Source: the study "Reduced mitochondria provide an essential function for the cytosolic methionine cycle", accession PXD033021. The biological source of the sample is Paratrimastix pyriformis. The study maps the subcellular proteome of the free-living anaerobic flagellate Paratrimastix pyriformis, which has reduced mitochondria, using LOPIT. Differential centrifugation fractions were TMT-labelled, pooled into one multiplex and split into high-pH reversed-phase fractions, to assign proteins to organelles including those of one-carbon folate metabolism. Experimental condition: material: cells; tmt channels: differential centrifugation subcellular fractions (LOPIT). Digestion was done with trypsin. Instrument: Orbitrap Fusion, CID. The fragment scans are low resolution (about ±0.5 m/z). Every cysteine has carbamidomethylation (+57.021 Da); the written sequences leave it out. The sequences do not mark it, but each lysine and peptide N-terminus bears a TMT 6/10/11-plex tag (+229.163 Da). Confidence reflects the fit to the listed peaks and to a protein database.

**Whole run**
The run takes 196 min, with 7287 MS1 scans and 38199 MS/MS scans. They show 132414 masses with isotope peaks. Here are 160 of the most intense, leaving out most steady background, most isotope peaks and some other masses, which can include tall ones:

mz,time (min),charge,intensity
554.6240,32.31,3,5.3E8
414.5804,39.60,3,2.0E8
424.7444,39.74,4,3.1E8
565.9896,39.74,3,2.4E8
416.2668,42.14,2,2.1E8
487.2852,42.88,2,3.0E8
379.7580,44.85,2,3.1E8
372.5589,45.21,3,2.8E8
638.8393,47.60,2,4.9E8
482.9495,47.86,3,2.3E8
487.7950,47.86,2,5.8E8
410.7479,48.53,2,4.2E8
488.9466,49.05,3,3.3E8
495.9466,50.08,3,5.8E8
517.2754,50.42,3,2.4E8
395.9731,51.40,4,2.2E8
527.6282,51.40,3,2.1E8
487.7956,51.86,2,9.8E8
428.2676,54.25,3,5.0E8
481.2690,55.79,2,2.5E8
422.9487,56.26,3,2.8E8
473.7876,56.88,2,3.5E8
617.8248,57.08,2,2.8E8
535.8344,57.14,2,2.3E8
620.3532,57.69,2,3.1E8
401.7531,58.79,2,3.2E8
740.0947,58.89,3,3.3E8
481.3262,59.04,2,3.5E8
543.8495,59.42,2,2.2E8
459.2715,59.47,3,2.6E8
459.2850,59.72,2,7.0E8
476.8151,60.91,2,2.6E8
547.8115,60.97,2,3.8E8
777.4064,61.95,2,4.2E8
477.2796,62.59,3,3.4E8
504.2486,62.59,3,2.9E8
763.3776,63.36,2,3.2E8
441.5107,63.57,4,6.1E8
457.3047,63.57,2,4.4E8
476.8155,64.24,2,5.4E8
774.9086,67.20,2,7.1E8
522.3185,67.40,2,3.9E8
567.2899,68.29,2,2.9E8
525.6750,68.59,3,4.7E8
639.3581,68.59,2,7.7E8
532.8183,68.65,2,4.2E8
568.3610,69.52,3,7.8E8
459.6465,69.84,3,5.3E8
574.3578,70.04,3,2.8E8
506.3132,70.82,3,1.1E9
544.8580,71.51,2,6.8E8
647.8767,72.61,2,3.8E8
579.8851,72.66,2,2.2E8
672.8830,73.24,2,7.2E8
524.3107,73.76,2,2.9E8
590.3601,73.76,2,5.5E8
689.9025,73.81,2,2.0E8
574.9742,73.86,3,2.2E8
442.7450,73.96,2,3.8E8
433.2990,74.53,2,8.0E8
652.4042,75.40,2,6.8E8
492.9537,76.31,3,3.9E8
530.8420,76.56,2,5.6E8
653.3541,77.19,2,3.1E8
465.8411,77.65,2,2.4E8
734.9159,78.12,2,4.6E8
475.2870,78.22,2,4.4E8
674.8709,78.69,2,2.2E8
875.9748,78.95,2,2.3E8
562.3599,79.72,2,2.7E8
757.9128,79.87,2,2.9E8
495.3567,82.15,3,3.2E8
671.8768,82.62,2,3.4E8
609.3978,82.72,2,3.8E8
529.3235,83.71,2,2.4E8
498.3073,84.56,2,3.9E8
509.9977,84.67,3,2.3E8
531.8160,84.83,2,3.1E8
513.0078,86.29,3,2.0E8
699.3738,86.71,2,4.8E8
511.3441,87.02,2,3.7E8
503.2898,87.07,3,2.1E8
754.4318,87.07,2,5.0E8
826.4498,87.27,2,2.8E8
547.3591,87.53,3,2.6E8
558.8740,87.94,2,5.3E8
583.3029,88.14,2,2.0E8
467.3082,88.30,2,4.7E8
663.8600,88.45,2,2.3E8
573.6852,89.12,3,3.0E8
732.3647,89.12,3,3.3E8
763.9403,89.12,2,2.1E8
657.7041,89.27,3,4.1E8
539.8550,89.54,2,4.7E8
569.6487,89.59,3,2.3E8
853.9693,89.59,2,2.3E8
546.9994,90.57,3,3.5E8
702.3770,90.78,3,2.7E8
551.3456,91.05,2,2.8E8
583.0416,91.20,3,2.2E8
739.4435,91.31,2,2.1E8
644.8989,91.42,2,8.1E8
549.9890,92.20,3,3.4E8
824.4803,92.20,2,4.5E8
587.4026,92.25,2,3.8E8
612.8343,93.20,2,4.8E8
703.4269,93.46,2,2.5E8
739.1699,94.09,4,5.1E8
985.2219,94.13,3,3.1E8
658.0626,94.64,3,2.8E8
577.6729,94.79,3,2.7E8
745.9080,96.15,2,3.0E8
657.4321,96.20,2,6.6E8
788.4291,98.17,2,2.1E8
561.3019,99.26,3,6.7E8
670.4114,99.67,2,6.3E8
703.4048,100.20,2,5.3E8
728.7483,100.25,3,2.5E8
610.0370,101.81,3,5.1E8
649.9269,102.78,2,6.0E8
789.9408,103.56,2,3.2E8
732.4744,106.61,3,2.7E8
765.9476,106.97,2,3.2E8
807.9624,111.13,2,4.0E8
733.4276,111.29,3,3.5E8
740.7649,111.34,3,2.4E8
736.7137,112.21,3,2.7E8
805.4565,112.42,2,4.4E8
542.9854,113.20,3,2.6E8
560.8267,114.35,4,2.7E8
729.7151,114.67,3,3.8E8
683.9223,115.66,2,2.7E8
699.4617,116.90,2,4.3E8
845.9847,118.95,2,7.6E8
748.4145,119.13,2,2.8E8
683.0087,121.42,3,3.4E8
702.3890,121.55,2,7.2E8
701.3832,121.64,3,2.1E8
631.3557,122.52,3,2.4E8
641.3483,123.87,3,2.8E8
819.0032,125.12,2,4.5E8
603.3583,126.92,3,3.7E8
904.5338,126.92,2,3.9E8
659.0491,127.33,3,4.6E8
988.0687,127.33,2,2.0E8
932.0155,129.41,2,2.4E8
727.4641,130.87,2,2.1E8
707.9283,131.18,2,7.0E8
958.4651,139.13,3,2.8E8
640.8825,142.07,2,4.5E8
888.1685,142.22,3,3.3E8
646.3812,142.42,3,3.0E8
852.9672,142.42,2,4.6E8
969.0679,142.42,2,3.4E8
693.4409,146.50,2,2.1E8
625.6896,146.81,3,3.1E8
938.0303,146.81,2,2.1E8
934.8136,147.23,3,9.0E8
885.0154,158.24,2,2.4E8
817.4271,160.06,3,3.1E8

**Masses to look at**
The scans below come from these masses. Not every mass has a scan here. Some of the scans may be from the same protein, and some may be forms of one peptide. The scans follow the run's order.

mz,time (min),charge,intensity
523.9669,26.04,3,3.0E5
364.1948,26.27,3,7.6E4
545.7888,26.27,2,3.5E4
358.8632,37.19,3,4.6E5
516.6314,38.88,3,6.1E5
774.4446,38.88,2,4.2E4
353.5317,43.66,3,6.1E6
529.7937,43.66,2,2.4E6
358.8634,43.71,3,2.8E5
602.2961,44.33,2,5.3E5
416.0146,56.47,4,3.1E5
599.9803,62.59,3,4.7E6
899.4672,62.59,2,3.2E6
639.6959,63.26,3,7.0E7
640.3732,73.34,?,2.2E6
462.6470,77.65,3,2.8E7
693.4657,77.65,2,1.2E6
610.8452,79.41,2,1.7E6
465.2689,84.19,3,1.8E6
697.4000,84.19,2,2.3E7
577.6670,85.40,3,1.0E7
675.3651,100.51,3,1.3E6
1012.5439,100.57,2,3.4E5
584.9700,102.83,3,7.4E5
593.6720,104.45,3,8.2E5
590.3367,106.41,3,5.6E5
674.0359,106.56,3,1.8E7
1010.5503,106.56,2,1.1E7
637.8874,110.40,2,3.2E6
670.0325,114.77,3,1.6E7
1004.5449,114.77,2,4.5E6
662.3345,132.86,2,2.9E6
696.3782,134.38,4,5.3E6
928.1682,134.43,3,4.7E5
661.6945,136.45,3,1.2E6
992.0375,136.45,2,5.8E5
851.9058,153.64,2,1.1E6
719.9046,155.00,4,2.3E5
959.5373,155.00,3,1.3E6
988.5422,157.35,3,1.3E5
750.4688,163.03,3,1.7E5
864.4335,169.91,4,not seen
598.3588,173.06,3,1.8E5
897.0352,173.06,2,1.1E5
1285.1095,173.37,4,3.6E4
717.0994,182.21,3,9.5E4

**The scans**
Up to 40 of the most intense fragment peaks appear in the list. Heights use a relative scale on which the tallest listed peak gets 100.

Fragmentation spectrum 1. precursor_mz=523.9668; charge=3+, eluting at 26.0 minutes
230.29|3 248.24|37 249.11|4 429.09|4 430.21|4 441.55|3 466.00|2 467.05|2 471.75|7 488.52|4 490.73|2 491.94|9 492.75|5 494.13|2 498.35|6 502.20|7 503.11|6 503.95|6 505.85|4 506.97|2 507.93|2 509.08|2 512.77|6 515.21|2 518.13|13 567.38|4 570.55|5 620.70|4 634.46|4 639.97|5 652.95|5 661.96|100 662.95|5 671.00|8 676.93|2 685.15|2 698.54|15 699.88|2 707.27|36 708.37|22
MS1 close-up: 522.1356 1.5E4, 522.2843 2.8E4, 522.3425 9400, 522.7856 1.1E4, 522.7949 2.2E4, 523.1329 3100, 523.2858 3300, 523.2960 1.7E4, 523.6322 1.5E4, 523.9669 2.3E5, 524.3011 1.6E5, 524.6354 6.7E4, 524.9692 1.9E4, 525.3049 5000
Rank 1: unknown

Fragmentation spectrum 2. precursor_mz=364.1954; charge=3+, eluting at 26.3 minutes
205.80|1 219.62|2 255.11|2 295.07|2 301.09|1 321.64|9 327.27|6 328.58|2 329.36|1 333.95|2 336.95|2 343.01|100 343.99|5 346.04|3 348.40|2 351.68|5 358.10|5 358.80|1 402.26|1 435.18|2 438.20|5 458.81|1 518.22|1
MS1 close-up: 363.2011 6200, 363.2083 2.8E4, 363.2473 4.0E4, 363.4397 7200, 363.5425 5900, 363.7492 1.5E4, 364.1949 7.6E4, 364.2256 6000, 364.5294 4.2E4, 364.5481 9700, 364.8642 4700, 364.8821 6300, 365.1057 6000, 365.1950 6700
Rank 1: AHAM(ox)M(ox)LR - 90%
From: Cullin-associated NEDD8-dissociated protein 1 (PAPYR_1660, A0ABQ8UUC3)
Assigned peaks:
219.62 → b2²⁺
327.27 → y5²⁺
328.58 → b4²⁺
438.20 → b2

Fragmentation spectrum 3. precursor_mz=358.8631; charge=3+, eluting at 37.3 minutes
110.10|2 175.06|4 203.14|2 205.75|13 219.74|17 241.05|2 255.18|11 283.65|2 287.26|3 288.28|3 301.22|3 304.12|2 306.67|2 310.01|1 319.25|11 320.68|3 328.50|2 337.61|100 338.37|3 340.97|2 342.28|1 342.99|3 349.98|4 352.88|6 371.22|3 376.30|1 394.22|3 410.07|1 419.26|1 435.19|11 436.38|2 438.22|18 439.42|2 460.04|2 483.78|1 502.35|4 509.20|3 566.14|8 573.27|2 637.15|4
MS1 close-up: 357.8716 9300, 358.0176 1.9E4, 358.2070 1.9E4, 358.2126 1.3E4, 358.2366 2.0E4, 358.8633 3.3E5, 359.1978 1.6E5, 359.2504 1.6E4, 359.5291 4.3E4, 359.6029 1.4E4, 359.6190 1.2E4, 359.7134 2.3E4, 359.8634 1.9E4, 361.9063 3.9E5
Against scan 2, this peptide measures about 16.00 Da lighter. Recurring here: that scan's b2 and b2²⁺. Shifted by that mass, divided by the ion's charge: that scan's b4²⁺ to 320.68, y5²⁺ to 319.25.
Rank 1: AHAMM(ox)LR - 75%; AHAM(ox)MLR - 20%
From: Cullin-associated NEDD8-dissociated protein 1 (PAPYR_1660, A0ABQ8UUC3)
Assigned peaks (top candidate):
175.06 → y1
219.74 → b2²⁺
255.18 → b3²⁺
301.22 → b1
319.25 → y5²⁺
320.68 → b4²⁺
394.22 → b5²⁺
435.19 → y3
436.38 → y3+i
438.22 → b2
509.20 → b3
566.14 → y4
637.15 → y5

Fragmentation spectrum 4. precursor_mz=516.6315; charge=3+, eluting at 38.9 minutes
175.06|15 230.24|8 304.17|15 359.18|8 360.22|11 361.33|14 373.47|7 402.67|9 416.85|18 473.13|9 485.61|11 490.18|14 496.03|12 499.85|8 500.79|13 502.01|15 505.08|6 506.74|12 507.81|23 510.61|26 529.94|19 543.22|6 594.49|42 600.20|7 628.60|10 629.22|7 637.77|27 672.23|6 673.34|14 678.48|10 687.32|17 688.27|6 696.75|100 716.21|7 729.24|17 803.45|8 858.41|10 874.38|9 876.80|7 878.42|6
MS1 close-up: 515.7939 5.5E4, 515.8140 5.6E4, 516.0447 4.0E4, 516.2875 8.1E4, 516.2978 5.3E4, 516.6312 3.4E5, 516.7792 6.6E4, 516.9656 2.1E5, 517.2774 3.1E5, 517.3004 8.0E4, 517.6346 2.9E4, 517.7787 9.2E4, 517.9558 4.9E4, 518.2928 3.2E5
Rank 1: KGTSPEESVR - 99%
From: UDP-glucose 6-dehydrogenase (PAPYR_48, A0ABQ8UUQ9)
Assigned peaks:
175.06 → y1
359.18 → y6²⁺
361.33 → y3
373.47 → b3²⁺
402.67 → y7²⁺
416.85 → b4²⁺
490.18 → y4
510.61 → precursor-H2O³⁺
529.94 → b6²⁺
594.49 → b7²⁺
637.77 → b8²⁺
678.48 → b9-H2O²⁺
687.32 → b9²⁺
716.21 → y6
803.45 → y7

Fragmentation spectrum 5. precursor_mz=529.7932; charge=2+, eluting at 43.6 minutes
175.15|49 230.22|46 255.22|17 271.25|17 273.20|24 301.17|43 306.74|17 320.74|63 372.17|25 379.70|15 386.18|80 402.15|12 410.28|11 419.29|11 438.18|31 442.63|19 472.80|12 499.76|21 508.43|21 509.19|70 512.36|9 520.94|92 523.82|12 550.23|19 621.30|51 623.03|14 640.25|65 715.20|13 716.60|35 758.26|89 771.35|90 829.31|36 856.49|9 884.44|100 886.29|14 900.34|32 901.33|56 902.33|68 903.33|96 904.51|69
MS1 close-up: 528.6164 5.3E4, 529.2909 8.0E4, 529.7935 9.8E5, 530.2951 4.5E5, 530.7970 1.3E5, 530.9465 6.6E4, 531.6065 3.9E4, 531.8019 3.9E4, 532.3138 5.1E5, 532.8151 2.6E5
Rank 1: AHAMMLR - 99%
From: Cullin-associated NEDD8-dissociated protein 1 (PAPYR_1660, A0ABQ8UUC3)
Assigned peaks:
175.15 → y1
271.25 → y2-NH3
273.20 → a1
301.17 → b1
320.74 → b4²⁺
379.70 → y6²⁺
386.18 → b5²⁺
402.15 → y3-NH3
410.28 → a2
419.29 → y3
438.18 → b2
509.19 → b3
520.94 → precursor-H2O²⁺
550.23 → y4
621.30 → y5
640.25 → b4
758.26 → y6
771.35 → b5
884.44 → b6

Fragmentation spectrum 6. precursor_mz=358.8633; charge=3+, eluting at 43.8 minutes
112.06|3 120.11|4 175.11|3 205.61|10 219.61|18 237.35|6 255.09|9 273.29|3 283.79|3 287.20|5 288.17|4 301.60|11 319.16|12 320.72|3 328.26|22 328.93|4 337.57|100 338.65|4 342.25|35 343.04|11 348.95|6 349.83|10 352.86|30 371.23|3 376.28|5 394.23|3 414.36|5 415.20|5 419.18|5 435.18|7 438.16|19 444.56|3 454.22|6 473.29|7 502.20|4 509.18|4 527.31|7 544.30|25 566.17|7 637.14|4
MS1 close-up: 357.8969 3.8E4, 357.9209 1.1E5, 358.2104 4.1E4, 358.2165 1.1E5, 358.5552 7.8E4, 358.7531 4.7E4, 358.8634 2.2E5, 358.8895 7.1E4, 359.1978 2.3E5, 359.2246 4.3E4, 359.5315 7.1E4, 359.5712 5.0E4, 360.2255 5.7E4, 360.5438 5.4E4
Compared with scan 2, this peptide measures about 16.00 Da lighter. Recurring here: scan 2's b2 and b2²⁺. Moved by the same mass, divided by the ion's charge: scan 2's b4²⁺ to 320.72, y5²⁺ to 319.16.
Rank 1: AHAMM(ox)LR - 70%; AHAM(ox)MLR - 25%
From: Cullin-associated NEDD8-dissociated protein 1 (PAPYR_1660, A0ABQ8UUC3)
Assigned peaks (top candidate):
175.11 → y1
219.61 → b2²⁺
255.09 → b3²⁺
283.79 → y4²⁺
319.16 → y5²⁺
320.72 → b4²⁺
352.86 → precursor-H2O³⁺
394.23 → b5²⁺
435.18 → y3
438.16 → b2
509.18 → b3
566.17 → y4
637.14 → y5

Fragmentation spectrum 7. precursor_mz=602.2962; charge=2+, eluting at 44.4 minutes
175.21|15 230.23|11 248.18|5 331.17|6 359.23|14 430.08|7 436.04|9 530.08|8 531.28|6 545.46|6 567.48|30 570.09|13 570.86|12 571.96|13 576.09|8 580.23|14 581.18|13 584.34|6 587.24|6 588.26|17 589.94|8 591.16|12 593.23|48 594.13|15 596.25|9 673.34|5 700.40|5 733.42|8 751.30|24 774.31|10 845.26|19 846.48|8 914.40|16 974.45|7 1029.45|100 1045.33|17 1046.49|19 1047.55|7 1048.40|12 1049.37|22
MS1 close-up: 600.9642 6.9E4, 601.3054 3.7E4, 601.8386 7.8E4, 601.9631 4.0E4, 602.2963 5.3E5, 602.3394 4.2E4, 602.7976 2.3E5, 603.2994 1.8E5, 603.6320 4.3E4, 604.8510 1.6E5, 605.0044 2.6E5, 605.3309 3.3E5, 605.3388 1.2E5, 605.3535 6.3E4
Rank 1: EAGTYYDR - 99%
From: Glycoprotein endo-alpha-1 (PAPYR_3970, A0ABQ8UL31)
Assigned peaks:
175.21 → y1
331.17 → a1
359.23 → b1
430.08 → b2
588.26 → b4
593.23 → precursor-H2O²⁺
700.40 → y5-NH3
733.42 → b5-H2O
751.30 → b5
774.31 → y6
845.26 → y7
914.40 → b6
1029.45 → b7

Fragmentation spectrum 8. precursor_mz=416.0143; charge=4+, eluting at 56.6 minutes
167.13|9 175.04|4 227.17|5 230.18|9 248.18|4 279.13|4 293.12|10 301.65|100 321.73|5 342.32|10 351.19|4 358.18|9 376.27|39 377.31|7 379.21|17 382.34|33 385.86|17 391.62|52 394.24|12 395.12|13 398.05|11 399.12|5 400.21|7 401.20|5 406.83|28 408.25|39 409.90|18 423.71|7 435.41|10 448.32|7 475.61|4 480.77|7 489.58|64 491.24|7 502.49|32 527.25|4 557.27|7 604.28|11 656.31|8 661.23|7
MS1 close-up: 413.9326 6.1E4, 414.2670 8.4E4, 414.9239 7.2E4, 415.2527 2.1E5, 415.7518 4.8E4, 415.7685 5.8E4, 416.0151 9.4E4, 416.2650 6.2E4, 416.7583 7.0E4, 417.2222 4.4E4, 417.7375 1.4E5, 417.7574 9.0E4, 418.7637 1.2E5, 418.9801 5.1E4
Rank 1: no peptide assigned

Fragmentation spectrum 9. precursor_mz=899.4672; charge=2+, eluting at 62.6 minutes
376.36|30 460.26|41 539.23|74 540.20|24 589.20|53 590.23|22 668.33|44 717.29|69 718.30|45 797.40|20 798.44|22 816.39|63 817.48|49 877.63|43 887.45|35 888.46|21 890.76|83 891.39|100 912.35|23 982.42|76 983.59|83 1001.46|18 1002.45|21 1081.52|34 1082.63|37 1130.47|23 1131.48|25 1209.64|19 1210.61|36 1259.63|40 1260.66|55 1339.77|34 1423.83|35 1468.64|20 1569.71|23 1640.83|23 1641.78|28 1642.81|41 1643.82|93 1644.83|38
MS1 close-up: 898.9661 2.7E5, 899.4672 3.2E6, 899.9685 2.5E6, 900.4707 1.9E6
Rank 1: TEEQVANEEYK - 99%
From: Histone-binding protein RBBP4 (PAPYR_5072, A0ABQ8UKR5)
Assigned peaks:
376.36 → y1
460.26 → b2
539.23 → y2
540.20 → y2+i
589.20 → b3
590.23 → b3+i
668.33 → y3
717.29 → b4
797.40 → y4
798.44 → b5-H2O
816.39 → b5
887.45 → b6
888.46 → b6+i
890.76 → precursor-H2O²⁺
891.39 → precursor-NH3²⁺
982.42 → y6
1001.46 → b7
1081.52 → y7
1130.47 → b8
1209.64 → y8
1259.63 → b9

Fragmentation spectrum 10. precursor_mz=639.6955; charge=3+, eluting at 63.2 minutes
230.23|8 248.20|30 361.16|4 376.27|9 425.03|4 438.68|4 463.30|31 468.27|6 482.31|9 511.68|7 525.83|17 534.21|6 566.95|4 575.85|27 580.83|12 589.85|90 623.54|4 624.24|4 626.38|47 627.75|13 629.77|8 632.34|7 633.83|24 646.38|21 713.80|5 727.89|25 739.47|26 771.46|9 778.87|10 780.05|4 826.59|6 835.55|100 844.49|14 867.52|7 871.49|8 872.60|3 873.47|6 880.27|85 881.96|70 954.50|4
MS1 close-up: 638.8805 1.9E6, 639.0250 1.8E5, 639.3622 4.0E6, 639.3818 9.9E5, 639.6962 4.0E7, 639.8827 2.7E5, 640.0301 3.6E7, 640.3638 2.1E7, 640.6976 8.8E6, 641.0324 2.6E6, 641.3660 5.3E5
Rank 1: unidentified

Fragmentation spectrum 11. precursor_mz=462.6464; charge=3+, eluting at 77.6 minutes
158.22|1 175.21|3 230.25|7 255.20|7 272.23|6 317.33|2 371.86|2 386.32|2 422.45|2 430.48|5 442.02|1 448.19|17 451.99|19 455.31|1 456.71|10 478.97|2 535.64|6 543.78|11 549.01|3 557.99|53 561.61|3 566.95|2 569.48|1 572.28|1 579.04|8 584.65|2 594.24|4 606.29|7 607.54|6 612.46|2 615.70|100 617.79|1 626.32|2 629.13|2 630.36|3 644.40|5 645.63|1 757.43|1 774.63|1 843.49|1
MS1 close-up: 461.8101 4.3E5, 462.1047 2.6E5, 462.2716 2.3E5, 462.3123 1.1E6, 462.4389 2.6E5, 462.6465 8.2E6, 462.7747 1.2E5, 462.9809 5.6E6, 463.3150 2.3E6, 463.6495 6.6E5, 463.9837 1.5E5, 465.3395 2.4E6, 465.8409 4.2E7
Rank 1: SLLTIKPR - 99%
From: Cullin-associated NEDD8-dissociated protein 1 (PAPYR_1660, A0ABQ8UUC3)
Assigned peaks:
175.21 → y1
255.20 → y2-NH3
272.23 → y2
422.45 → y5²⁺
430.48 → b2
456.71 → precursor-H2O³⁺
478.97 → y6²⁺
535.64 → y7²⁺
543.78 → b3
549.01 → b6-H2O²⁺
557.99 → b6²⁺
644.40 → b4

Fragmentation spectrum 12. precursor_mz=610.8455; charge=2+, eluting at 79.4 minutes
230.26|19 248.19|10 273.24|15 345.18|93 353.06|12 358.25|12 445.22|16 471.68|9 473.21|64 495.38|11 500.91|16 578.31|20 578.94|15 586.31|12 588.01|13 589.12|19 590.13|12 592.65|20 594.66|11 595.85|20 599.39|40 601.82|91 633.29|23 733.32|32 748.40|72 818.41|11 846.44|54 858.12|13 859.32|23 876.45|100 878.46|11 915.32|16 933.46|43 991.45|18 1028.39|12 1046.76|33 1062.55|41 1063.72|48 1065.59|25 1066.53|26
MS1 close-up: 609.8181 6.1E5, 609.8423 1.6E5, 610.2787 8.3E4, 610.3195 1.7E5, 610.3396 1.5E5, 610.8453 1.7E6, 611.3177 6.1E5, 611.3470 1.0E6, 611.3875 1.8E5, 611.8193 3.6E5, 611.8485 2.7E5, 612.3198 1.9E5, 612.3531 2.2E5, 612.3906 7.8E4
Rank 1: DQPYLSLR - 99%
From: FMP27/BLTP2/Hobbit GFWDK motif-containing RBG unit domain-containing protein (PAPYR_8080, A0ABQ8UFG2)
Assigned peaks:
345.18 → b1
358.25 → y3-NH3
445.22 → a2
473.21 → b2
601.82 → precursor-H2O²⁺
733.32 → b4
748.40 → y6
818.41 → a5
846.44 → b5
876.45 → y7
933.46 → b6

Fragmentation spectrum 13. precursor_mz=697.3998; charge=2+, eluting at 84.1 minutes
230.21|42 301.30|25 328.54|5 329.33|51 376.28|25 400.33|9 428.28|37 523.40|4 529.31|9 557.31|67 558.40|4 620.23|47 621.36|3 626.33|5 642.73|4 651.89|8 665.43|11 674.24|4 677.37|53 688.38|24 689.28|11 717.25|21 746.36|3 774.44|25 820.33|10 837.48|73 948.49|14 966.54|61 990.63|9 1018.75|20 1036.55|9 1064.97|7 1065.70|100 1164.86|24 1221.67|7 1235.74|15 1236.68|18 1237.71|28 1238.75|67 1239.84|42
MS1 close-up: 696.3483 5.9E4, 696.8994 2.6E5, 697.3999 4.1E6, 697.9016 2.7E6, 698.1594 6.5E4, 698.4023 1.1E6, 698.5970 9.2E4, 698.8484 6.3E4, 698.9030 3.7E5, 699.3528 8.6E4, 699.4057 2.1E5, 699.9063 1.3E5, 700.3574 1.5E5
Rank 1: VVECGPFK - 99%
From: Cullin-associated NEDD8-dissociated protein 1 (PAPYR_1660, A0ABQ8UUC3)
Assigned peaks:
301.30 → a1
329.33 → b1
376.28 → y1
400.33 → a2
428.28 → b2
523.40 → y2
529.31 → a3
557.31 → b3
558.40 → b3+i
620.23 → y3
621.36 → y3+i
677.37 → y4
688.38 → precursor-H2O²⁺
717.25 → b4
746.36 → a5
774.44 → b5
820.33 → y5-NH3
837.48 → y5
948.49 → y6-H2O
966.54 → y6
990.63 → a7
1018.75 → b7
1065.70 → y7

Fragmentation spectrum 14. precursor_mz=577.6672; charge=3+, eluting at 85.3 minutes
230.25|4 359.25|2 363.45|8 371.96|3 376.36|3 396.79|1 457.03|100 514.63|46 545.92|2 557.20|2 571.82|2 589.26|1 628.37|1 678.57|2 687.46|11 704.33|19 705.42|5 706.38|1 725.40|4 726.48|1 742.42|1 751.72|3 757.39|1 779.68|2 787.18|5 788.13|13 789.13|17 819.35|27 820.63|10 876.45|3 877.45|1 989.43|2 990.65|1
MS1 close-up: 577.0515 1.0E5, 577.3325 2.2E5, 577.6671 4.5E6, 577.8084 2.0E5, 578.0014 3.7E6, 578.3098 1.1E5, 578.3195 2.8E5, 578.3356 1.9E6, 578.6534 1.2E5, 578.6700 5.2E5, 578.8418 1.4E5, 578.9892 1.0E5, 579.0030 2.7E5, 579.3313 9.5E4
Rank 1: EVMDDGLPLRK - 99%
From: Cullin-associated NEDD8-dissociated protein 1 (PAPYR_1660, A0ABQ8UUC3)
Assigned peaks:
359.25 → b1
371.96 → y4²⁺
376.36 → y1
457.03 → y6²⁺
514.63 → y7²⁺
704.33 → b4
705.42 → b4+i
725.40 → y4-NH3
726.48 → y4-NH3+i
819.35 → b5
876.45 → b6
877.45 → b6+i
989.43 → b7

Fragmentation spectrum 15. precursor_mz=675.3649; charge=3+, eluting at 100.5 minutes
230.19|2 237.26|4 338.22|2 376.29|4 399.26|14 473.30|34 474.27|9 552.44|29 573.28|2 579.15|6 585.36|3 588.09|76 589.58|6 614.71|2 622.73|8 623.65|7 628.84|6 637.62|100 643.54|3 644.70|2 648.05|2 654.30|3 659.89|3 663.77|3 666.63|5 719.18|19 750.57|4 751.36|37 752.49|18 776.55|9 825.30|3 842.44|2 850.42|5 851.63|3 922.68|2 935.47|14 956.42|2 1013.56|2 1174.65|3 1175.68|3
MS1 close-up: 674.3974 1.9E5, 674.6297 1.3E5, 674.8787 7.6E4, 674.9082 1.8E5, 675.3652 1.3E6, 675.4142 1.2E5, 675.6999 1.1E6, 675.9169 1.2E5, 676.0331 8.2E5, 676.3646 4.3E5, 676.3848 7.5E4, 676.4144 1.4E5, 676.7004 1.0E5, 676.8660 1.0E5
Rank 1: LLEEGANM(ox)AVYDPK - 99%
From: UDP-glucose 6-dehydrogenase (PAPYR_48, A0ABQ8UUQ9)
Assigned peaks:
237.26 → y2²⁺
473.30 → y2
474.27 → y2+i
552.44 → b8²⁺
585.36 → b3
588.09 → b9²⁺
637.62 → b10²⁺
719.18 → b11²⁺
751.36 → y4
752.49 → y4+i
776.55 → b12²⁺
842.44 → b6
850.42 → y5
956.42 → b7
1174.65 → b9
1175.68 → b9+i

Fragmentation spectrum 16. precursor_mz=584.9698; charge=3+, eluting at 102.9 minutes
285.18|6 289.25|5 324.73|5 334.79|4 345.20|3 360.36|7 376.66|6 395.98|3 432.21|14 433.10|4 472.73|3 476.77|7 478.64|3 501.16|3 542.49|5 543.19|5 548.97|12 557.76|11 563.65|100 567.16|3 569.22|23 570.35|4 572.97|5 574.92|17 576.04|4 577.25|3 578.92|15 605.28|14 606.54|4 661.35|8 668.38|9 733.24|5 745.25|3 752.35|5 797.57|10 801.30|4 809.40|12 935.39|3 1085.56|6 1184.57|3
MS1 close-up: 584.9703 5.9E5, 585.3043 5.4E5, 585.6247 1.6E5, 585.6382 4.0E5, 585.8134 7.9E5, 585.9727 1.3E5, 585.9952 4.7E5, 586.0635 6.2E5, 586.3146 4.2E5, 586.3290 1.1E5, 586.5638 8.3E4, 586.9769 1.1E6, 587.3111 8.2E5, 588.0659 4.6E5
Rank 1: LFDM(ox)GFEVHSLGR - 99%
From: UDP-glucose 6-dehydrogenase (PAPYR_48, A0ABQ8UUQ9)
Assigned peaks:
285.18 → y5²⁺
345.20 → y3
432.21 → y4
433.10 → y4+i
472.73 → y8²⁺
478.64 → b6²⁺
501.16 → y9²⁺
543.19 → b7²⁺
569.22 → y5
570.35 → y5+i
574.92 → y10²⁺
578.92 → precursor-H2O³⁺
605.28 → b3
661.35 → b9²⁺
668.38 → y6
752.35 → b4
797.57 → y7
809.40 → b5
1085.56 → b7
1184.57 → b8

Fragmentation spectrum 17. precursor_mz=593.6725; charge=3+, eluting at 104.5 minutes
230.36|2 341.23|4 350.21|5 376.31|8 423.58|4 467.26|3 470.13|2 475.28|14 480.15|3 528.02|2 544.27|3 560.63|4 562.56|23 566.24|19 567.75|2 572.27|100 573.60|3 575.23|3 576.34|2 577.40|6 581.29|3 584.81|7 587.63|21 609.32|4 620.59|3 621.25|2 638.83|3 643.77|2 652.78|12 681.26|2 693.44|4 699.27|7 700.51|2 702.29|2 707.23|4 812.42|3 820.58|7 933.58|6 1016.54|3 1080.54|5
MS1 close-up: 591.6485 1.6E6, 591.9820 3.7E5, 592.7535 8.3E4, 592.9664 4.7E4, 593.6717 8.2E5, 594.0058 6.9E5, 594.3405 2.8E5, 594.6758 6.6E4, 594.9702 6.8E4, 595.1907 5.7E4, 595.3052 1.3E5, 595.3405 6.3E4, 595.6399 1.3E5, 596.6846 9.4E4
Rank 1: WQYLLM(ox)HSVK - 99%
From: Cullin-associated NEDD8-dissociated protein 1 (PAPYR_1660, A0ABQ8UUC3)
Assigned peaks:
350.21 → y4²⁺
376.31 → y1
467.26 → b5²⁺
475.28 → y2
480.15 → y6²⁺
562.56 → y3
587.63 → precursor-H2O³⁺
652.78 → b8²⁺
699.27 → y4
702.29 → b9²⁺
707.23 → b3
820.58 → b4
933.58 → b5
1080.54 → b6

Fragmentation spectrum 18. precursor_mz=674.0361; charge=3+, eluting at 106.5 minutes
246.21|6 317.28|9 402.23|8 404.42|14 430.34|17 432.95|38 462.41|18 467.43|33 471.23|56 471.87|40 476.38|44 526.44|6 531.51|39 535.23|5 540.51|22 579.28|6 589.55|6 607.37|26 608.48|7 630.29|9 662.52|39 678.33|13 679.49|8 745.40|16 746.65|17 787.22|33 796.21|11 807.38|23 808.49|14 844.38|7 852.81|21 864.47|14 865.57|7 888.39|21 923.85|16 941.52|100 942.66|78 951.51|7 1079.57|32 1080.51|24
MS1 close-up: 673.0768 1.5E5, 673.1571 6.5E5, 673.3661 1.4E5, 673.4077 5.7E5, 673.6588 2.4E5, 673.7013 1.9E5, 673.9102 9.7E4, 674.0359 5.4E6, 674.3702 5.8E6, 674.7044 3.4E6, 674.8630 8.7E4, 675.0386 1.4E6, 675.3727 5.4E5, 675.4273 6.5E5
Rank 1: YTIAEGSQPVDTVLAAR - 99%
From: Cullin-associated NEDD8-dissociated protein 1 (PAPYR_1660, A0ABQ8UUC3)
Assigned peaks:
246.21 → y2
317.28 → y3
404.42 → b5²⁺
430.34 → y4
432.95 → b6²⁺
462.41 → y9-H2O²⁺
471.23 → y9²⁺
476.38 → b7²⁺ or b2-H2O
526.44 → y10-H2O²⁺
531.51 → b8-H2O²⁺
535.23 → y10²⁺
540.51 → b8²⁺
607.37 → b3 or y12²⁺
630.29 → y6
678.33 → b4
745.40 → y7
746.65 → b12²⁺
787.22 → b13-H2O²⁺
796.21 → b13²⁺
807.38 → b5
808.49 → b5+i
844.38 → y8
852.81 → b14²⁺
864.47 → b6
865.57 → b6+i
888.39 → b15²⁺
923.85 → b16²⁺
941.52 → y9
951.51 → b7
1079.57 → b8
1080.51 → b8+i

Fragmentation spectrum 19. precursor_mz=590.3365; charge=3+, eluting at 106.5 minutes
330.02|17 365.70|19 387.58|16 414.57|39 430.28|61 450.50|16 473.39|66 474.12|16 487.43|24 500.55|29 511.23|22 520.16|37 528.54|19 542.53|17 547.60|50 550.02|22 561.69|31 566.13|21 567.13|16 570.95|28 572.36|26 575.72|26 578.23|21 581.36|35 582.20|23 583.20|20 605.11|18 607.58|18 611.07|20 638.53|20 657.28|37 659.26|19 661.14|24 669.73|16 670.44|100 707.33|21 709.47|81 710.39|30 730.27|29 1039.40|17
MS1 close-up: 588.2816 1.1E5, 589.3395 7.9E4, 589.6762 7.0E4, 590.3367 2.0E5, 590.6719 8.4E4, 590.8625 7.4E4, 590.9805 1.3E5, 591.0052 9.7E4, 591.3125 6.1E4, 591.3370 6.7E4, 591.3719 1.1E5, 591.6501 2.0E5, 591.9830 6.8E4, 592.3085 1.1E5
Rank 1: GLQMAPATINLPASR - 90%
From: FMP27/BLTP2/Hobbit GFWDK motif-containing RBG unit domain-containing protein (PAPYR_8080, A0ABQ8UFG2)
Assigned peaks:
430.28 → y4
500.55 → b8²⁺
511.23 → b3-NH3 or y10-H2O²⁺
520.16 → y10²⁺
657.28 → y6
659.26 → b4
670.44 → b11²⁺
730.27 → b5
1039.40 → y10

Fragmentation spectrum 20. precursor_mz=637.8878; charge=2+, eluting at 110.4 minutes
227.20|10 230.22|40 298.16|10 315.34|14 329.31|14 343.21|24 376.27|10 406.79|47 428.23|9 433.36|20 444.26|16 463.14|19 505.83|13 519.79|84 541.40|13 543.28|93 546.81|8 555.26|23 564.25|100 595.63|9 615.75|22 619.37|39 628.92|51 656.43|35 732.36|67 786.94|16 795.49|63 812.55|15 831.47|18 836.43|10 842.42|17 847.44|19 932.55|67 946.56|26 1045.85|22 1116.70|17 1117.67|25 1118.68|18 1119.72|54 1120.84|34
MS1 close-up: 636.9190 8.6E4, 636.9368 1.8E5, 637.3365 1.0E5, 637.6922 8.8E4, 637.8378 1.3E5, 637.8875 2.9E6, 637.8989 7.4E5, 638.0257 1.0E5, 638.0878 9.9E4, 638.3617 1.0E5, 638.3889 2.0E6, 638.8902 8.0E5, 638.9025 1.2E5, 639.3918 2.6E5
Rank 1: LTVLRPEAF - 99%
From: Cullin-associated NEDD8-dissociated protein 1 (PAPYR_1660, A0ABQ8UUC3)
Assigned peaks:
315.34 → a1
343.21 → b1
406.79 → b5²⁺
444.26 → b2
463.14 → y4
519.79 → b7²⁺
543.28 → b3
619.37 → y5
628.92 → precursor-H2O²⁺
656.43 → b4
732.36 → y6
795.49 → b5-NH3
812.55 → b5
831.47 → y7
932.55 → y8

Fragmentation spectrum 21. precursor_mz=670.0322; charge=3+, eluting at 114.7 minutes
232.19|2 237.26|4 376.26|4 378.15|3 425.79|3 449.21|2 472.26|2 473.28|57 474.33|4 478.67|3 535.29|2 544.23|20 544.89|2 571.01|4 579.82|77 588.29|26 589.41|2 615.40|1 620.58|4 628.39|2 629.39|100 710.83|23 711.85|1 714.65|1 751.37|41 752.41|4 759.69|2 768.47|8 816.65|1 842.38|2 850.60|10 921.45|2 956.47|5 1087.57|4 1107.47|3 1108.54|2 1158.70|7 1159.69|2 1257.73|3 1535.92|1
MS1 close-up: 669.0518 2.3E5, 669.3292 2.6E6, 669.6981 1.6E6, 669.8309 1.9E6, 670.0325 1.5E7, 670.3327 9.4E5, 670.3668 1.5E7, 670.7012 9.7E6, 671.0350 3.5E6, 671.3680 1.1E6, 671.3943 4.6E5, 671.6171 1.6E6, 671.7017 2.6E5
Compared with scan 15, the neutral mass is about 16.00 Da lighter. The peaks in common include that scan's b6, b7, y2, y2²⁺, y4 and y5. Shifted by that mass, divided by the ion's charge: that scan's b8²⁺ to 544.23, b9 to 1158.70, b9²⁺ to 579.82, b10²⁺ to 629.39, b11²⁺ to 710.83.
Rank 1: LLEEGANMAVYDPK - 99%
From: UDP-glucose 6-dehydrogenase (PAPYR_48, A0ABQ8UUQ9)
Assigned peaks:
237.26 → y2²⁺
376.26 → y1
425.79 → y5²⁺
473.28 → y2
474.33 → y2+i
478.67 → b7²⁺
535.29 → b8-H2O²⁺
544.23 → b8²⁺
571.01 → b9-H2O²⁺
579.82 → b9²⁺
588.29 → y3
589.41 → y3+i
629.39 → b10²⁺
710.83 → b11²⁺
751.37 → y4
752.41 → y4+i
842.38 → b6
850.60 → y5
921.45 → y6
956.47 → b7
1087.57 → b8
1158.70 → b9
1159.69 → b9+i
1257.73 → b10

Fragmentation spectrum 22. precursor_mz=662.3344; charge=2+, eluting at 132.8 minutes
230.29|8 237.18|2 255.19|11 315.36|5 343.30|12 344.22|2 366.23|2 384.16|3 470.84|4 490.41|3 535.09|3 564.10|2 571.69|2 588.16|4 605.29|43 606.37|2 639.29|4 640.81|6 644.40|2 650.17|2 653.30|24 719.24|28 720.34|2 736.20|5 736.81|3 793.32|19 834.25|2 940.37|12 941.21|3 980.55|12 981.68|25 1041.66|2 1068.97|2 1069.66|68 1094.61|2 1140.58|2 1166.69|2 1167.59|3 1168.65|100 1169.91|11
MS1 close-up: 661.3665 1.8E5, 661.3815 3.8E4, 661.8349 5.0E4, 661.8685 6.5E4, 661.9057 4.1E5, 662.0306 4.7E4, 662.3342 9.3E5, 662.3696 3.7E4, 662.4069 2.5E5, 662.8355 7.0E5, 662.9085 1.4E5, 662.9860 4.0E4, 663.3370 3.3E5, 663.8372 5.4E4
Rank 1: LFDMGFEVH - 99%
From: UDP-glucose 6-dehydrogenase (PAPYR_48, A0ABQ8UUQ9)
Assigned peaks:
237.18 → y2-H2O
255.19 → y2
315.36 → a1
343.30 → b1
366.23 → y3-H2O
384.16 → y3
490.41 → b2
588.16 → y5
605.29 → b3
606.37 → b3+i
653.30 → precursor-H2O²⁺
719.24 → y6
720.34 → y6+i
793.32 → b5
940.37 → b6
941.21 → b6+i
981.68 → y8
1041.66 → a7
1069.66 → b7
1140.58 → a8
1168.65 → b8

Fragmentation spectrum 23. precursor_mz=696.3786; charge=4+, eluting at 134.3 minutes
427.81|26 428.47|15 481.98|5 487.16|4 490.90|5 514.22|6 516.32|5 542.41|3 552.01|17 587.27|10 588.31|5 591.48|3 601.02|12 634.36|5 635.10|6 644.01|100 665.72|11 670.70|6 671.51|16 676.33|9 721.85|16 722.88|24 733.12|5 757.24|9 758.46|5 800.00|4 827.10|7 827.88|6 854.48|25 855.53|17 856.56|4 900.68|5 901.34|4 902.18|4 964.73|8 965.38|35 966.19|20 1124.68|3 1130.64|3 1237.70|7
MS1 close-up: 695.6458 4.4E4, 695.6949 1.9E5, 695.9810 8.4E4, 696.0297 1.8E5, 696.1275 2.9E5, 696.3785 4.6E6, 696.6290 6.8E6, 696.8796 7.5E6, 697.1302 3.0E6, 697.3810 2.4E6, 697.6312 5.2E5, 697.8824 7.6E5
Rank 1: IAQWHDPDHLPIFEPGLAELVR - 99%
From: UDP-glucose 6-dehydrogenase (PAPYR_48, A0ABQ8UUQ9)
Assigned peaks:
427.81 → y8²⁺
490.90 → b6²⁺
516.32 → y4
542.41 → b3
552.01 → b12³⁺
587.27 → y5
588.31 → y5+i
601.02 → b13³⁺
644.01 → b14³⁺
665.72 → b9²⁺
676.33 → b15³⁺
721.85 → b10²⁺
757.24 → y7
827.10 → b12²⁺
854.48 → y8
855.53 → y8+i
900.68 → b13²⁺
965.38 → b14²⁺
1130.64 → y10

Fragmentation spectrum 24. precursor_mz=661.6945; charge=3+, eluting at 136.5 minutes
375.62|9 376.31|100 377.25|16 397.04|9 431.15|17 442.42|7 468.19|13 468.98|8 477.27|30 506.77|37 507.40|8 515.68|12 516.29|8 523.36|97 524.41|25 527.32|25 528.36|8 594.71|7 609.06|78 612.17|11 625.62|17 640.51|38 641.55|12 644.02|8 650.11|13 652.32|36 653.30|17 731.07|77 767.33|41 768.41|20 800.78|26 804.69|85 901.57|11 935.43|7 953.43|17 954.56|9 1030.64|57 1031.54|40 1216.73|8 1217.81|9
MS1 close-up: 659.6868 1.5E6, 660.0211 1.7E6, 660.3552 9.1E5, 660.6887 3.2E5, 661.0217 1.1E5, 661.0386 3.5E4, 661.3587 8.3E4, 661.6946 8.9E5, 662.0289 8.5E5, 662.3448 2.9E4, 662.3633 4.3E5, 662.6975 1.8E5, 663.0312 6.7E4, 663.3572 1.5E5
Rank 1: AIIICTEWDEFK - 99%
From: UDP-glucose 6-dehydrogenase (PAPYR_48, A0ABQ8UUQ9)
Assigned peaks:
376.31 → y1
377.25 → y1+i
442.42 → b6-H2O²⁺
477.27 → y5²⁺
506.77 → b7-H2O²⁺
515.68 → b7²⁺
523.36 → y2
524.41 → y2+i
527.32 → b3
528.36 → b3+i
609.06 → b8²⁺
640.51 → b4
641.55 → b4+i
652.32 → y3
653.30 → y3+i
731.07 → b10²⁺
767.33 → y4
768.41 → y4+i
804.69 → b11²⁺
901.57 → b6
935.43 → y5-H2O
953.43 → y5
954.56 → y5+i
1030.64 → b7
1031.54 → b7+i
1216.73 → b8

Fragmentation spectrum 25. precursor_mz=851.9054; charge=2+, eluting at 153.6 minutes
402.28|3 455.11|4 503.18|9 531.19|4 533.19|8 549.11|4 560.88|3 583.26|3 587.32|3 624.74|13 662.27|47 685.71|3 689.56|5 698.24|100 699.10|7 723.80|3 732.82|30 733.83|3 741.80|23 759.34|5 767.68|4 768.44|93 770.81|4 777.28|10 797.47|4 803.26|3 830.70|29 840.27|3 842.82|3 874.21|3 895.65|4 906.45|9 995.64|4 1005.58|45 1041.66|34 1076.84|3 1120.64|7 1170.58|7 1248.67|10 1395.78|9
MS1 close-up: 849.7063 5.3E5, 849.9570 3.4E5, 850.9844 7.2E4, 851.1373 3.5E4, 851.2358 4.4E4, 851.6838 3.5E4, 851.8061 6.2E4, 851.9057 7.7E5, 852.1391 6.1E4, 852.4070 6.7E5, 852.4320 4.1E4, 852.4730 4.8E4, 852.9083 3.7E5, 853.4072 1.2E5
Rank 1: TAMEPFVDQFSAM - 99%
From: Cullin-associated NEDD8-dissociated protein 1 (PAPYR_1660, A0ABQ8UUC3)
Assigned peaks:
402.28 → b2
455.11 → y4
533.19 → b3
583.26 → y5
662.27 → b4
698.24 → y6
699.10 → y6+i
759.34 → b5
797.47 → y7
842.82 → precursor-H2O²⁺
906.45 → b6
1005.58 → b7
1041.66 → y9
1120.64 → b8
1170.58 → y10
1248.67 → b9
1395.78 → b10

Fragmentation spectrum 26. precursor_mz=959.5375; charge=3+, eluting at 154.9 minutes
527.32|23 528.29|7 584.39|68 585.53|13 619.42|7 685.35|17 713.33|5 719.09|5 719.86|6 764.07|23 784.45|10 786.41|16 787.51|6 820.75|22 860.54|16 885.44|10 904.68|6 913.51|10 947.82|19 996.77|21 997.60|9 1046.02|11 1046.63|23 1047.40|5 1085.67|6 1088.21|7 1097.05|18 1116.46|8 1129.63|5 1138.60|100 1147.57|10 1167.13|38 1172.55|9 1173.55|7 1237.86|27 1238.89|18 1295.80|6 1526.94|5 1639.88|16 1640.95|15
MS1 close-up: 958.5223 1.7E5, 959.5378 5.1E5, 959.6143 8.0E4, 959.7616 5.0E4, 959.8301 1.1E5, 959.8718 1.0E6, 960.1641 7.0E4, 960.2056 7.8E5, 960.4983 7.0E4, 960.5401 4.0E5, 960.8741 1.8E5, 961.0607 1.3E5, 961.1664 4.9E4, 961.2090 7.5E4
Rank 1: LADLAAEGDSPSVALPALAVTTGPAALR - 90%
From: FMP27/BLTP2/Hobbit GFWDK motif-containing RBG unit domain-containing protein (PAPYR_8080, A0ABQ8UFG2)
Assigned peaks:
527.32 → y5
528.29 → y5+i
584.39 → y6
585.53 → y6+i
619.42 → y13²⁺
685.35 → y7
713.33 → b5
764.07 → b14²⁺
784.45 → b6
786.41 → y8
787.51 → y8+i
820.75 → b15²⁺
885.44 → y9
904.68 → b17²⁺
913.51 → b7
996.77 → b19²⁺
1046.02 → b20²⁺
1085.67 → b9
1097.05 → b21²⁺
1138.60 → b22-H2O²⁺
1147.57 → b22²⁺
1167.13 → b23-H2O²⁺
1172.55 → b10
1173.55 → b10+i
1237.86 → y13
1238.89 → y13+i
1526.94 → b14
1639.88 → b15
1640.95 → b15+i

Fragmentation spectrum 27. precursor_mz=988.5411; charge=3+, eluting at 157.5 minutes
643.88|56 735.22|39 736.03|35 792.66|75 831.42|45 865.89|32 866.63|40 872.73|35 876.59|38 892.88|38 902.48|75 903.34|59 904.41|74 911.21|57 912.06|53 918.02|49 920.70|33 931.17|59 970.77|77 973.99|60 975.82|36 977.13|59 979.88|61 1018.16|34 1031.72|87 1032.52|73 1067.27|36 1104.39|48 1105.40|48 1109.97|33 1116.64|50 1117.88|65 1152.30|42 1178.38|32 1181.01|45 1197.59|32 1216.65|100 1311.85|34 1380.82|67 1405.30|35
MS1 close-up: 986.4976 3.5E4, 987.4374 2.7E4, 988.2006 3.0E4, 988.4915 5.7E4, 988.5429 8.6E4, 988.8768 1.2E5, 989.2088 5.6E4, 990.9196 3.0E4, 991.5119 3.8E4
Rank 1: LTVLRPEAFLTLFESN(deam)ATSPSANVR - 90%
From: Cullin-associated NEDD8-dissociated protein 1 (PAPYR_1660, A0ABQ8UUC3)
Assigned peaks:
792.66 → b12²⁺
831.42 → y8
865.89 → b13²⁺
902.48 → y9
973.99 → b15²⁺
1031.72 → b16²⁺
1067.27 → b17²⁺
1104.39 → y11
1117.88 → b18²⁺
1380.82 → y13

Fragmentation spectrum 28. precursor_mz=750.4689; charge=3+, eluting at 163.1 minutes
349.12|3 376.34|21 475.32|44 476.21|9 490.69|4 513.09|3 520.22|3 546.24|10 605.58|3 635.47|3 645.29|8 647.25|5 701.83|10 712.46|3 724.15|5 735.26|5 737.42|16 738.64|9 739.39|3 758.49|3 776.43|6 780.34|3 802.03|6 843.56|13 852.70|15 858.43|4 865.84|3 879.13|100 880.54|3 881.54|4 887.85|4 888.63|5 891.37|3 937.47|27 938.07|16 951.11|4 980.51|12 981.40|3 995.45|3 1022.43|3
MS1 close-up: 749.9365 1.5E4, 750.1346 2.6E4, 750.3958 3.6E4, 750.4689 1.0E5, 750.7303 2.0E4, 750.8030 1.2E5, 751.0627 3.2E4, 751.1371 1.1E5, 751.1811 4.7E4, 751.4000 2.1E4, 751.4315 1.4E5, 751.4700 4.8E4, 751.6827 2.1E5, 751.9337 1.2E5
Rank 1: DVLPQVVPIVLAETAVK - 90%
From: Cullin-associated NEDD8-dissociated protein 1 (PAPYR_1660, A0ABQ8UUC3)
Assigned peaks:
376.34 → y1
475.32 → y2
476.21 → y2+i
546.24 → y3
635.47 → y10²⁺
645.29 → b10²⁺
647.25 → y4
701.83 → b11²⁺
737.42 → b12²⁺
758.49 → y5-H2O
776.43 → y5
802.03 → b13²⁺
843.56 → b14-H2O²⁺
852.70 → b14²⁺
879.13 → b15-H2O²⁺
881.54 → b6
937.47 → b16²⁺
980.51 → b7
981.40 → b7+i

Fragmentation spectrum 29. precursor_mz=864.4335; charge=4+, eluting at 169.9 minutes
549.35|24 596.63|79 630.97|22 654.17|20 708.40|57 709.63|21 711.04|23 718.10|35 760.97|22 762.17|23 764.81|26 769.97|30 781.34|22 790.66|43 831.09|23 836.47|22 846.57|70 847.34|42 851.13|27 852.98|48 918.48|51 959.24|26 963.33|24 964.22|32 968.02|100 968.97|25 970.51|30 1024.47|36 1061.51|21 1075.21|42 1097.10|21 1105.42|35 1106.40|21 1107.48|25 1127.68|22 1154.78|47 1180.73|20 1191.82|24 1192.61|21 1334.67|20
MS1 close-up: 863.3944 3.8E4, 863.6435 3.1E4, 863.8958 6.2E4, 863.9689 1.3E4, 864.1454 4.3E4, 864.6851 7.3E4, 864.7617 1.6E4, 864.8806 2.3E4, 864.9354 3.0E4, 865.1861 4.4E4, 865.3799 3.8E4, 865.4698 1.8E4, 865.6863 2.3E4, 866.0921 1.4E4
Rank 1: GAETEMDLADATQCLVITDPCLLYTVAVR - 90%
From: FMP27/BLTP2/Hobbit GFWDK motif-containing RBG unit domain-containing protein (PAPYR_8080, A0ABQ8UFG2)
Assigned peaks:
596.63 → y10²⁺
654.17 → y11²⁺
708.40 → y6
760.97 → y13²⁺
852.98 → b14-H2O²⁺
918.48 → b15²⁺
959.24 → b16-H2O²⁺
963.33 → b7
968.02 → b16²⁺
1024.47 → b17²⁺
1061.51 → y18²⁺
1075.21 → b18²⁺
1097.10 → y19²⁺
1154.78 → y20²⁺
1191.82 → y10

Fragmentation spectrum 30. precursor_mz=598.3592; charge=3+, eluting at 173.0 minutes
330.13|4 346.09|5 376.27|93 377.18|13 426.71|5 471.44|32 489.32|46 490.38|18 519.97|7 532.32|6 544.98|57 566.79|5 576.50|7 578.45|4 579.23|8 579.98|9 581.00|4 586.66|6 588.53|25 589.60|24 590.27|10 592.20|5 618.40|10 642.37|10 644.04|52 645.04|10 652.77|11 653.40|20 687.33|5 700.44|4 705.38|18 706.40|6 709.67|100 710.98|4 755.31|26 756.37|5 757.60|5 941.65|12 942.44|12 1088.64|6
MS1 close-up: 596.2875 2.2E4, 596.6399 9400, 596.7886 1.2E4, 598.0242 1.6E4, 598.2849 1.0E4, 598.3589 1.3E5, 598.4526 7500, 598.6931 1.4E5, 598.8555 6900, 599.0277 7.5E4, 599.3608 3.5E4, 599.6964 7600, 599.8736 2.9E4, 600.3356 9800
Rank 1: DALLLWFSELK - 99%
From: FMP27/BLTP2/Hobbit GFWDK motif-containing RBG unit domain-containing protein (PAPYR_8080, A0ABQ8UFG2)
Assigned peaks:
376.27 → y1
377.18 → y1+i
426.71 → y5²⁺
471.44 → b6²⁺
489.32 → y2
490.38 → y2+i
519.97 → y6²⁺
544.98 → b7²⁺
576.50 → y7²⁺
579.23 → b8-H2O²⁺
588.53 → b8²⁺
618.40 → y3
642.37 → b4
644.04 → b9-H2O²⁺
652.77 → b9²⁺
687.33 → y4-H2O
700.44 → b10-H2O²⁺
705.38 → y4
706.40 → y4+i
709.67 → b10²⁺
755.31 → b5
756.37 → b5+i
941.65 → b6
1088.64 → b7

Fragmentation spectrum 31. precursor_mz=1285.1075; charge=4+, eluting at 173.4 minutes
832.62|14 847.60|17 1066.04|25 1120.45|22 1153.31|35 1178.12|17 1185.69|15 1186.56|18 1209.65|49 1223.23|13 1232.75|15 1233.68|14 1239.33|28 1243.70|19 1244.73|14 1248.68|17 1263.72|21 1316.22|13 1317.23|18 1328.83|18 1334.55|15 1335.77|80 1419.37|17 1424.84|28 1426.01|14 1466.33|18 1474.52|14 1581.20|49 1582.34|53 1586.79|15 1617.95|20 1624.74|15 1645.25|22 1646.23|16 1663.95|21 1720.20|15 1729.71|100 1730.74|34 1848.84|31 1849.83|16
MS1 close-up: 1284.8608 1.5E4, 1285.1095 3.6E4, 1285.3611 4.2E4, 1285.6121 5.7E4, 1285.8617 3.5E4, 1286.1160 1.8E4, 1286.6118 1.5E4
Rank 1: no confident match

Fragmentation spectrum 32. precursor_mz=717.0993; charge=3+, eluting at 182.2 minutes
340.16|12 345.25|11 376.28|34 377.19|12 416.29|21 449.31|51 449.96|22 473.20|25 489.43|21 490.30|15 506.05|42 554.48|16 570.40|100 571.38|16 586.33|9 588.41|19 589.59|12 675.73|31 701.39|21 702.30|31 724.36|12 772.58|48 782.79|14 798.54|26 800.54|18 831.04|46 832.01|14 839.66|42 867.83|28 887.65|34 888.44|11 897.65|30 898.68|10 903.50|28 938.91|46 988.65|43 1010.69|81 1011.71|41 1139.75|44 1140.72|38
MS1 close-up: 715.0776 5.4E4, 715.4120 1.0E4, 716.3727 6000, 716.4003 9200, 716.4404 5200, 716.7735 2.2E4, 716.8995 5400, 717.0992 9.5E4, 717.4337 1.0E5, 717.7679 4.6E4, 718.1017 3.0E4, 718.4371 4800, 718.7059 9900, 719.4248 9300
Rank 1: EVLLNVLPELVDLGAAVR - 99%
From: Cullin-associated NEDD8-dissociated protein 1 (PAPYR_1660, A0ABQ8UUC3)
Assigned peaks:
345.25 → y3
416.29 → y4
473.20 → y5
570.40 → y11²⁺
586.33 → y6
675.73 → b10²⁺
701.39 → y7
782.79 → b12²⁺
798.54 → b5
800.54 → y8
867.83 → b14²⁺
897.65 → b6
898.68 → b6+i
903.50 → b15²⁺
938.91 → b16²⁺
1010.69 → b7
1011.71 → b7+i
1139.75 → y11
1140.72 → y11+i

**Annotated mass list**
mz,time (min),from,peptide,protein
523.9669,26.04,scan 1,no label,-
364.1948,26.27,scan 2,AHAM(ox)M(ox)LR,Cullin-associated NEDD8-dissociated protein 1 (A0ABQ8UUC3)
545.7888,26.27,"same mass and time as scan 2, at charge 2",AHAM(ox)M(ox)LR,Cullin-associated NEDD8-dissociated protein 1 (A0ABQ8UUC3)
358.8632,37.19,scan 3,AHAMM(ox)LR (site uncertain),Cullin-associated NEDD8-dissociated protein 1 (A0ABQ8UUC3)
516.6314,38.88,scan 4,KGTSPEESVR,UDP-glucose 6-dehydrogenase (A0ABQ8UUQ9)
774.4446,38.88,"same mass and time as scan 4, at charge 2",KGTSPEESVR,UDP-glucose 6-dehydrogenase (A0ABQ8UUQ9)
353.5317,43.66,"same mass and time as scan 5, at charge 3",AHAMMLR,Cullin-associated NEDD8-dissociated protein 1 (A0ABQ8UUC3)
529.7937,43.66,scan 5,AHAMMLR,Cullin-associated NEDD8-dissociated protein 1 (A0ABQ8UUC3)
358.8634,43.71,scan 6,AHAMM(ox)LR (site uncertain),Cullin-associated NEDD8-dissociated protein 1 (A0ABQ8UUC3)
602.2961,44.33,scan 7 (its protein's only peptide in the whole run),EAGTYYDR,Glycoprotein endo-alpha-1 (A0ABQ8UL31) (rests on one peptide)
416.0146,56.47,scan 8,no label,-
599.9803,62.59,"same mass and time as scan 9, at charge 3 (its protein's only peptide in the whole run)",TEEQVANEEYK,Histone-binding protein RBBP4 (A0ABQ8UKR5) (rests on one peptide)
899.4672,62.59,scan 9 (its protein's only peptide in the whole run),TEEQVANEEYK,Histone-binding protein RBBP4 (A0ABQ8UKR5) (rests on one peptide)
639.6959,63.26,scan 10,no label,-
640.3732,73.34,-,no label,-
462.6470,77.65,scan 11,SLLTIKPR,Cullin-associated NEDD8-dissociated protein 1 (A0ABQ8UUC3)
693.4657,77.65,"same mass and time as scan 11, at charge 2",SLLTIKPR,Cullin-associated NEDD8-dissociated protein 1 (A0ABQ8UUC3)
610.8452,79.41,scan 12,DQPYLSLR,FMP27/BLTP2/Hobbit GFWDK motif-containing RBG unit domain-containing protein (A0ABQ8UFG2)
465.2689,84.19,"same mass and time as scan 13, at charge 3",VVECGPFK,Cullin-associated NEDD8-dissociated protein 1 (A0ABQ8UUC3)
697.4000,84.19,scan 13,VVECGPFK,Cullin-associated NEDD8-dissociated protein 1 (A0ABQ8UUC3)
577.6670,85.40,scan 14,EVMDDGLPLRK,Cullin-associated NEDD8-dissociated protein 1 (A0ABQ8UUC3)
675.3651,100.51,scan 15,LLEEGANM(ox)AVYDPK,UDP-glucose 6-dehydrogenase (A0ABQ8UUQ9)
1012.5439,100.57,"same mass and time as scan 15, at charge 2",LLEEGANM(ox)AVYDPK,UDP-glucose 6-dehydrogenase (A0ABQ8UUQ9)
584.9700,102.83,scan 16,LFDM(ox)GFEVHSLGR,UDP-glucose 6-dehydrogenase (A0ABQ8UUQ9)
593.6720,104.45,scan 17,WQYLLM(ox)HSVK,Cullin-associated NEDD8-dissociated protein 1 (A0ABQ8UUC3)
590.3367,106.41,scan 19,GLQMAPATINLPASR,FMP27/BLTP2/Hobbit GFWDK motif-containing RBG unit domain-containing protein (A0ABQ8UFG2)
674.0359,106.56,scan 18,YTIAEGSQPVDTVLAAR,Cullin-associated NEDD8-dissociated protein 1 (A0ABQ8UUC3)
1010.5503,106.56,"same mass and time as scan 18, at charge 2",YTIAEGSQPVDTVLAAR,Cullin-associated NEDD8-dissociated protein 1 (A0ABQ8UUC3)
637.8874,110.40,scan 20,LTVLRPEAF,Cullin-associated NEDD8-dissociated protein 1 (A0ABQ8UUC3)
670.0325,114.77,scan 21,LLEEGANMAVYDPK,UDP-glucose 6-dehydrogenase (A0ABQ8UUQ9)
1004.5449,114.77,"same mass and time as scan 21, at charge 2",LLEEGANMAVYDPK,UDP-glucose 6-dehydrogenase (A0ABQ8UUQ9)
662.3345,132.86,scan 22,LFDMGFEVH,UDP-glucose 6-dehydrogenase (A0ABQ8UUQ9)
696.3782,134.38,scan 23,IAQWHDPDHLPIFEPGLAELVR,UDP-glucose 6-dehydrogenase (A0ABQ8UUQ9)
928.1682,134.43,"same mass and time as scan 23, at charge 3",IAQWHDPDHLPIFEPGLAELVR,UDP-glucose 6-dehydrogenase (A0ABQ8UUQ9)
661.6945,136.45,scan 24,AIIICTEWDEFK,UDP-glucose 6-dehydrogenase (A0ABQ8UUQ9)
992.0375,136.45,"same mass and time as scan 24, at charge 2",AIIICTEWDEFK,UDP-glucose 6-dehydrogenase (A0ABQ8UUQ9)
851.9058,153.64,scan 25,TAMEPFVDQFSAM,Cullin-associated NEDD8-dissociated protein 1 (A0ABQ8UUC3)
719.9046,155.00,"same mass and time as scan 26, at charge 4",LADLAAEGDSPSVALPALAVTTGPAALR,FMP27/BLTP2/Hobbit GFWDK motif-containing RBG unit domain-containing protein (A0ABQ8UFG2)
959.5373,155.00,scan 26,LADLAAEGDSPSVALPALAVTTGPAALR,FMP27/BLTP2/Hobbit GFWDK motif-containing RBG unit domain-containing protein (A0ABQ8UFG2)
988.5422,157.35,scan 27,LTVLRPEAFLTLFESN(deam)ATSPSANVR,Cullin-associated NEDD8-dissociated protein 1 (A0ABQ8UUC3)
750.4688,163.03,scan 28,DVLPQVVPIVLAETAVK,Cullin-associated NEDD8-dissociated protein 1 (A0ABQ8UUC3)
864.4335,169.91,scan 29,GAETEMDLADATQCLVITDPCLLYTVAVR,FMP27/BLTP2/Hobbit GFWDK motif-containing RBG unit domain-containing protein (A0ABQ8UFG2)
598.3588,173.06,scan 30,DALLLWFSELK,FMP27/BLTP2/Hobbit GFWDK motif-containing RBG unit domain-containing protein (A0ABQ8UFG2)
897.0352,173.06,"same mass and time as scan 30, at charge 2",DALLLWFSELK,FMP27/BLTP2/Hobbit GFWDK motif-containing RBG unit domain-containing protein (A0ABQ8UFG2)
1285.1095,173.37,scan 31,no label,-
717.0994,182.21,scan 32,EVLLNVLPELVDLGAAVR,Cullin-associated NEDD8-dissociated protein 1 (A0ABQ8UUC3)

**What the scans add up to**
- Scans 2, 3, 5, 6, 11, 13, 14, 17, 18, 20, 25, 27, 28 and 32: 11 peptides of Cullin-associated NEDD8-dissociated protein 1 (PAPYR_1660, A0ABQ8UUC3). These scans cover residues 969-978, 993-1005, 1029-1053, 1062-1078, 1103-1110, 1114-1130, 1136-1154, 1161-1178 and 1194-1200 of its 1309 residues.
- Scans 4, 15, 16, 21, 22, 23 and 24: 6 peptides of UDP-glucose 6-dehydrogenase (PAPYR_48, A0ABQ8UUQ9). These scans cover residues 323-332, 432-453, 748-761, 806-817 and 846-858 of its 868 residues.
- Scans 12, 19, 26, 29 and 30: 5 peptides of FMP27/BLTP2/Hobbit GFWDK motif-containing RBG unit domain-containing protein (PAPYR_8080, A0ABQ8UFG2). These scans cover residues 379-393, 1957-1984, 2156-2195 and 2731-2738 of its 3134 residues.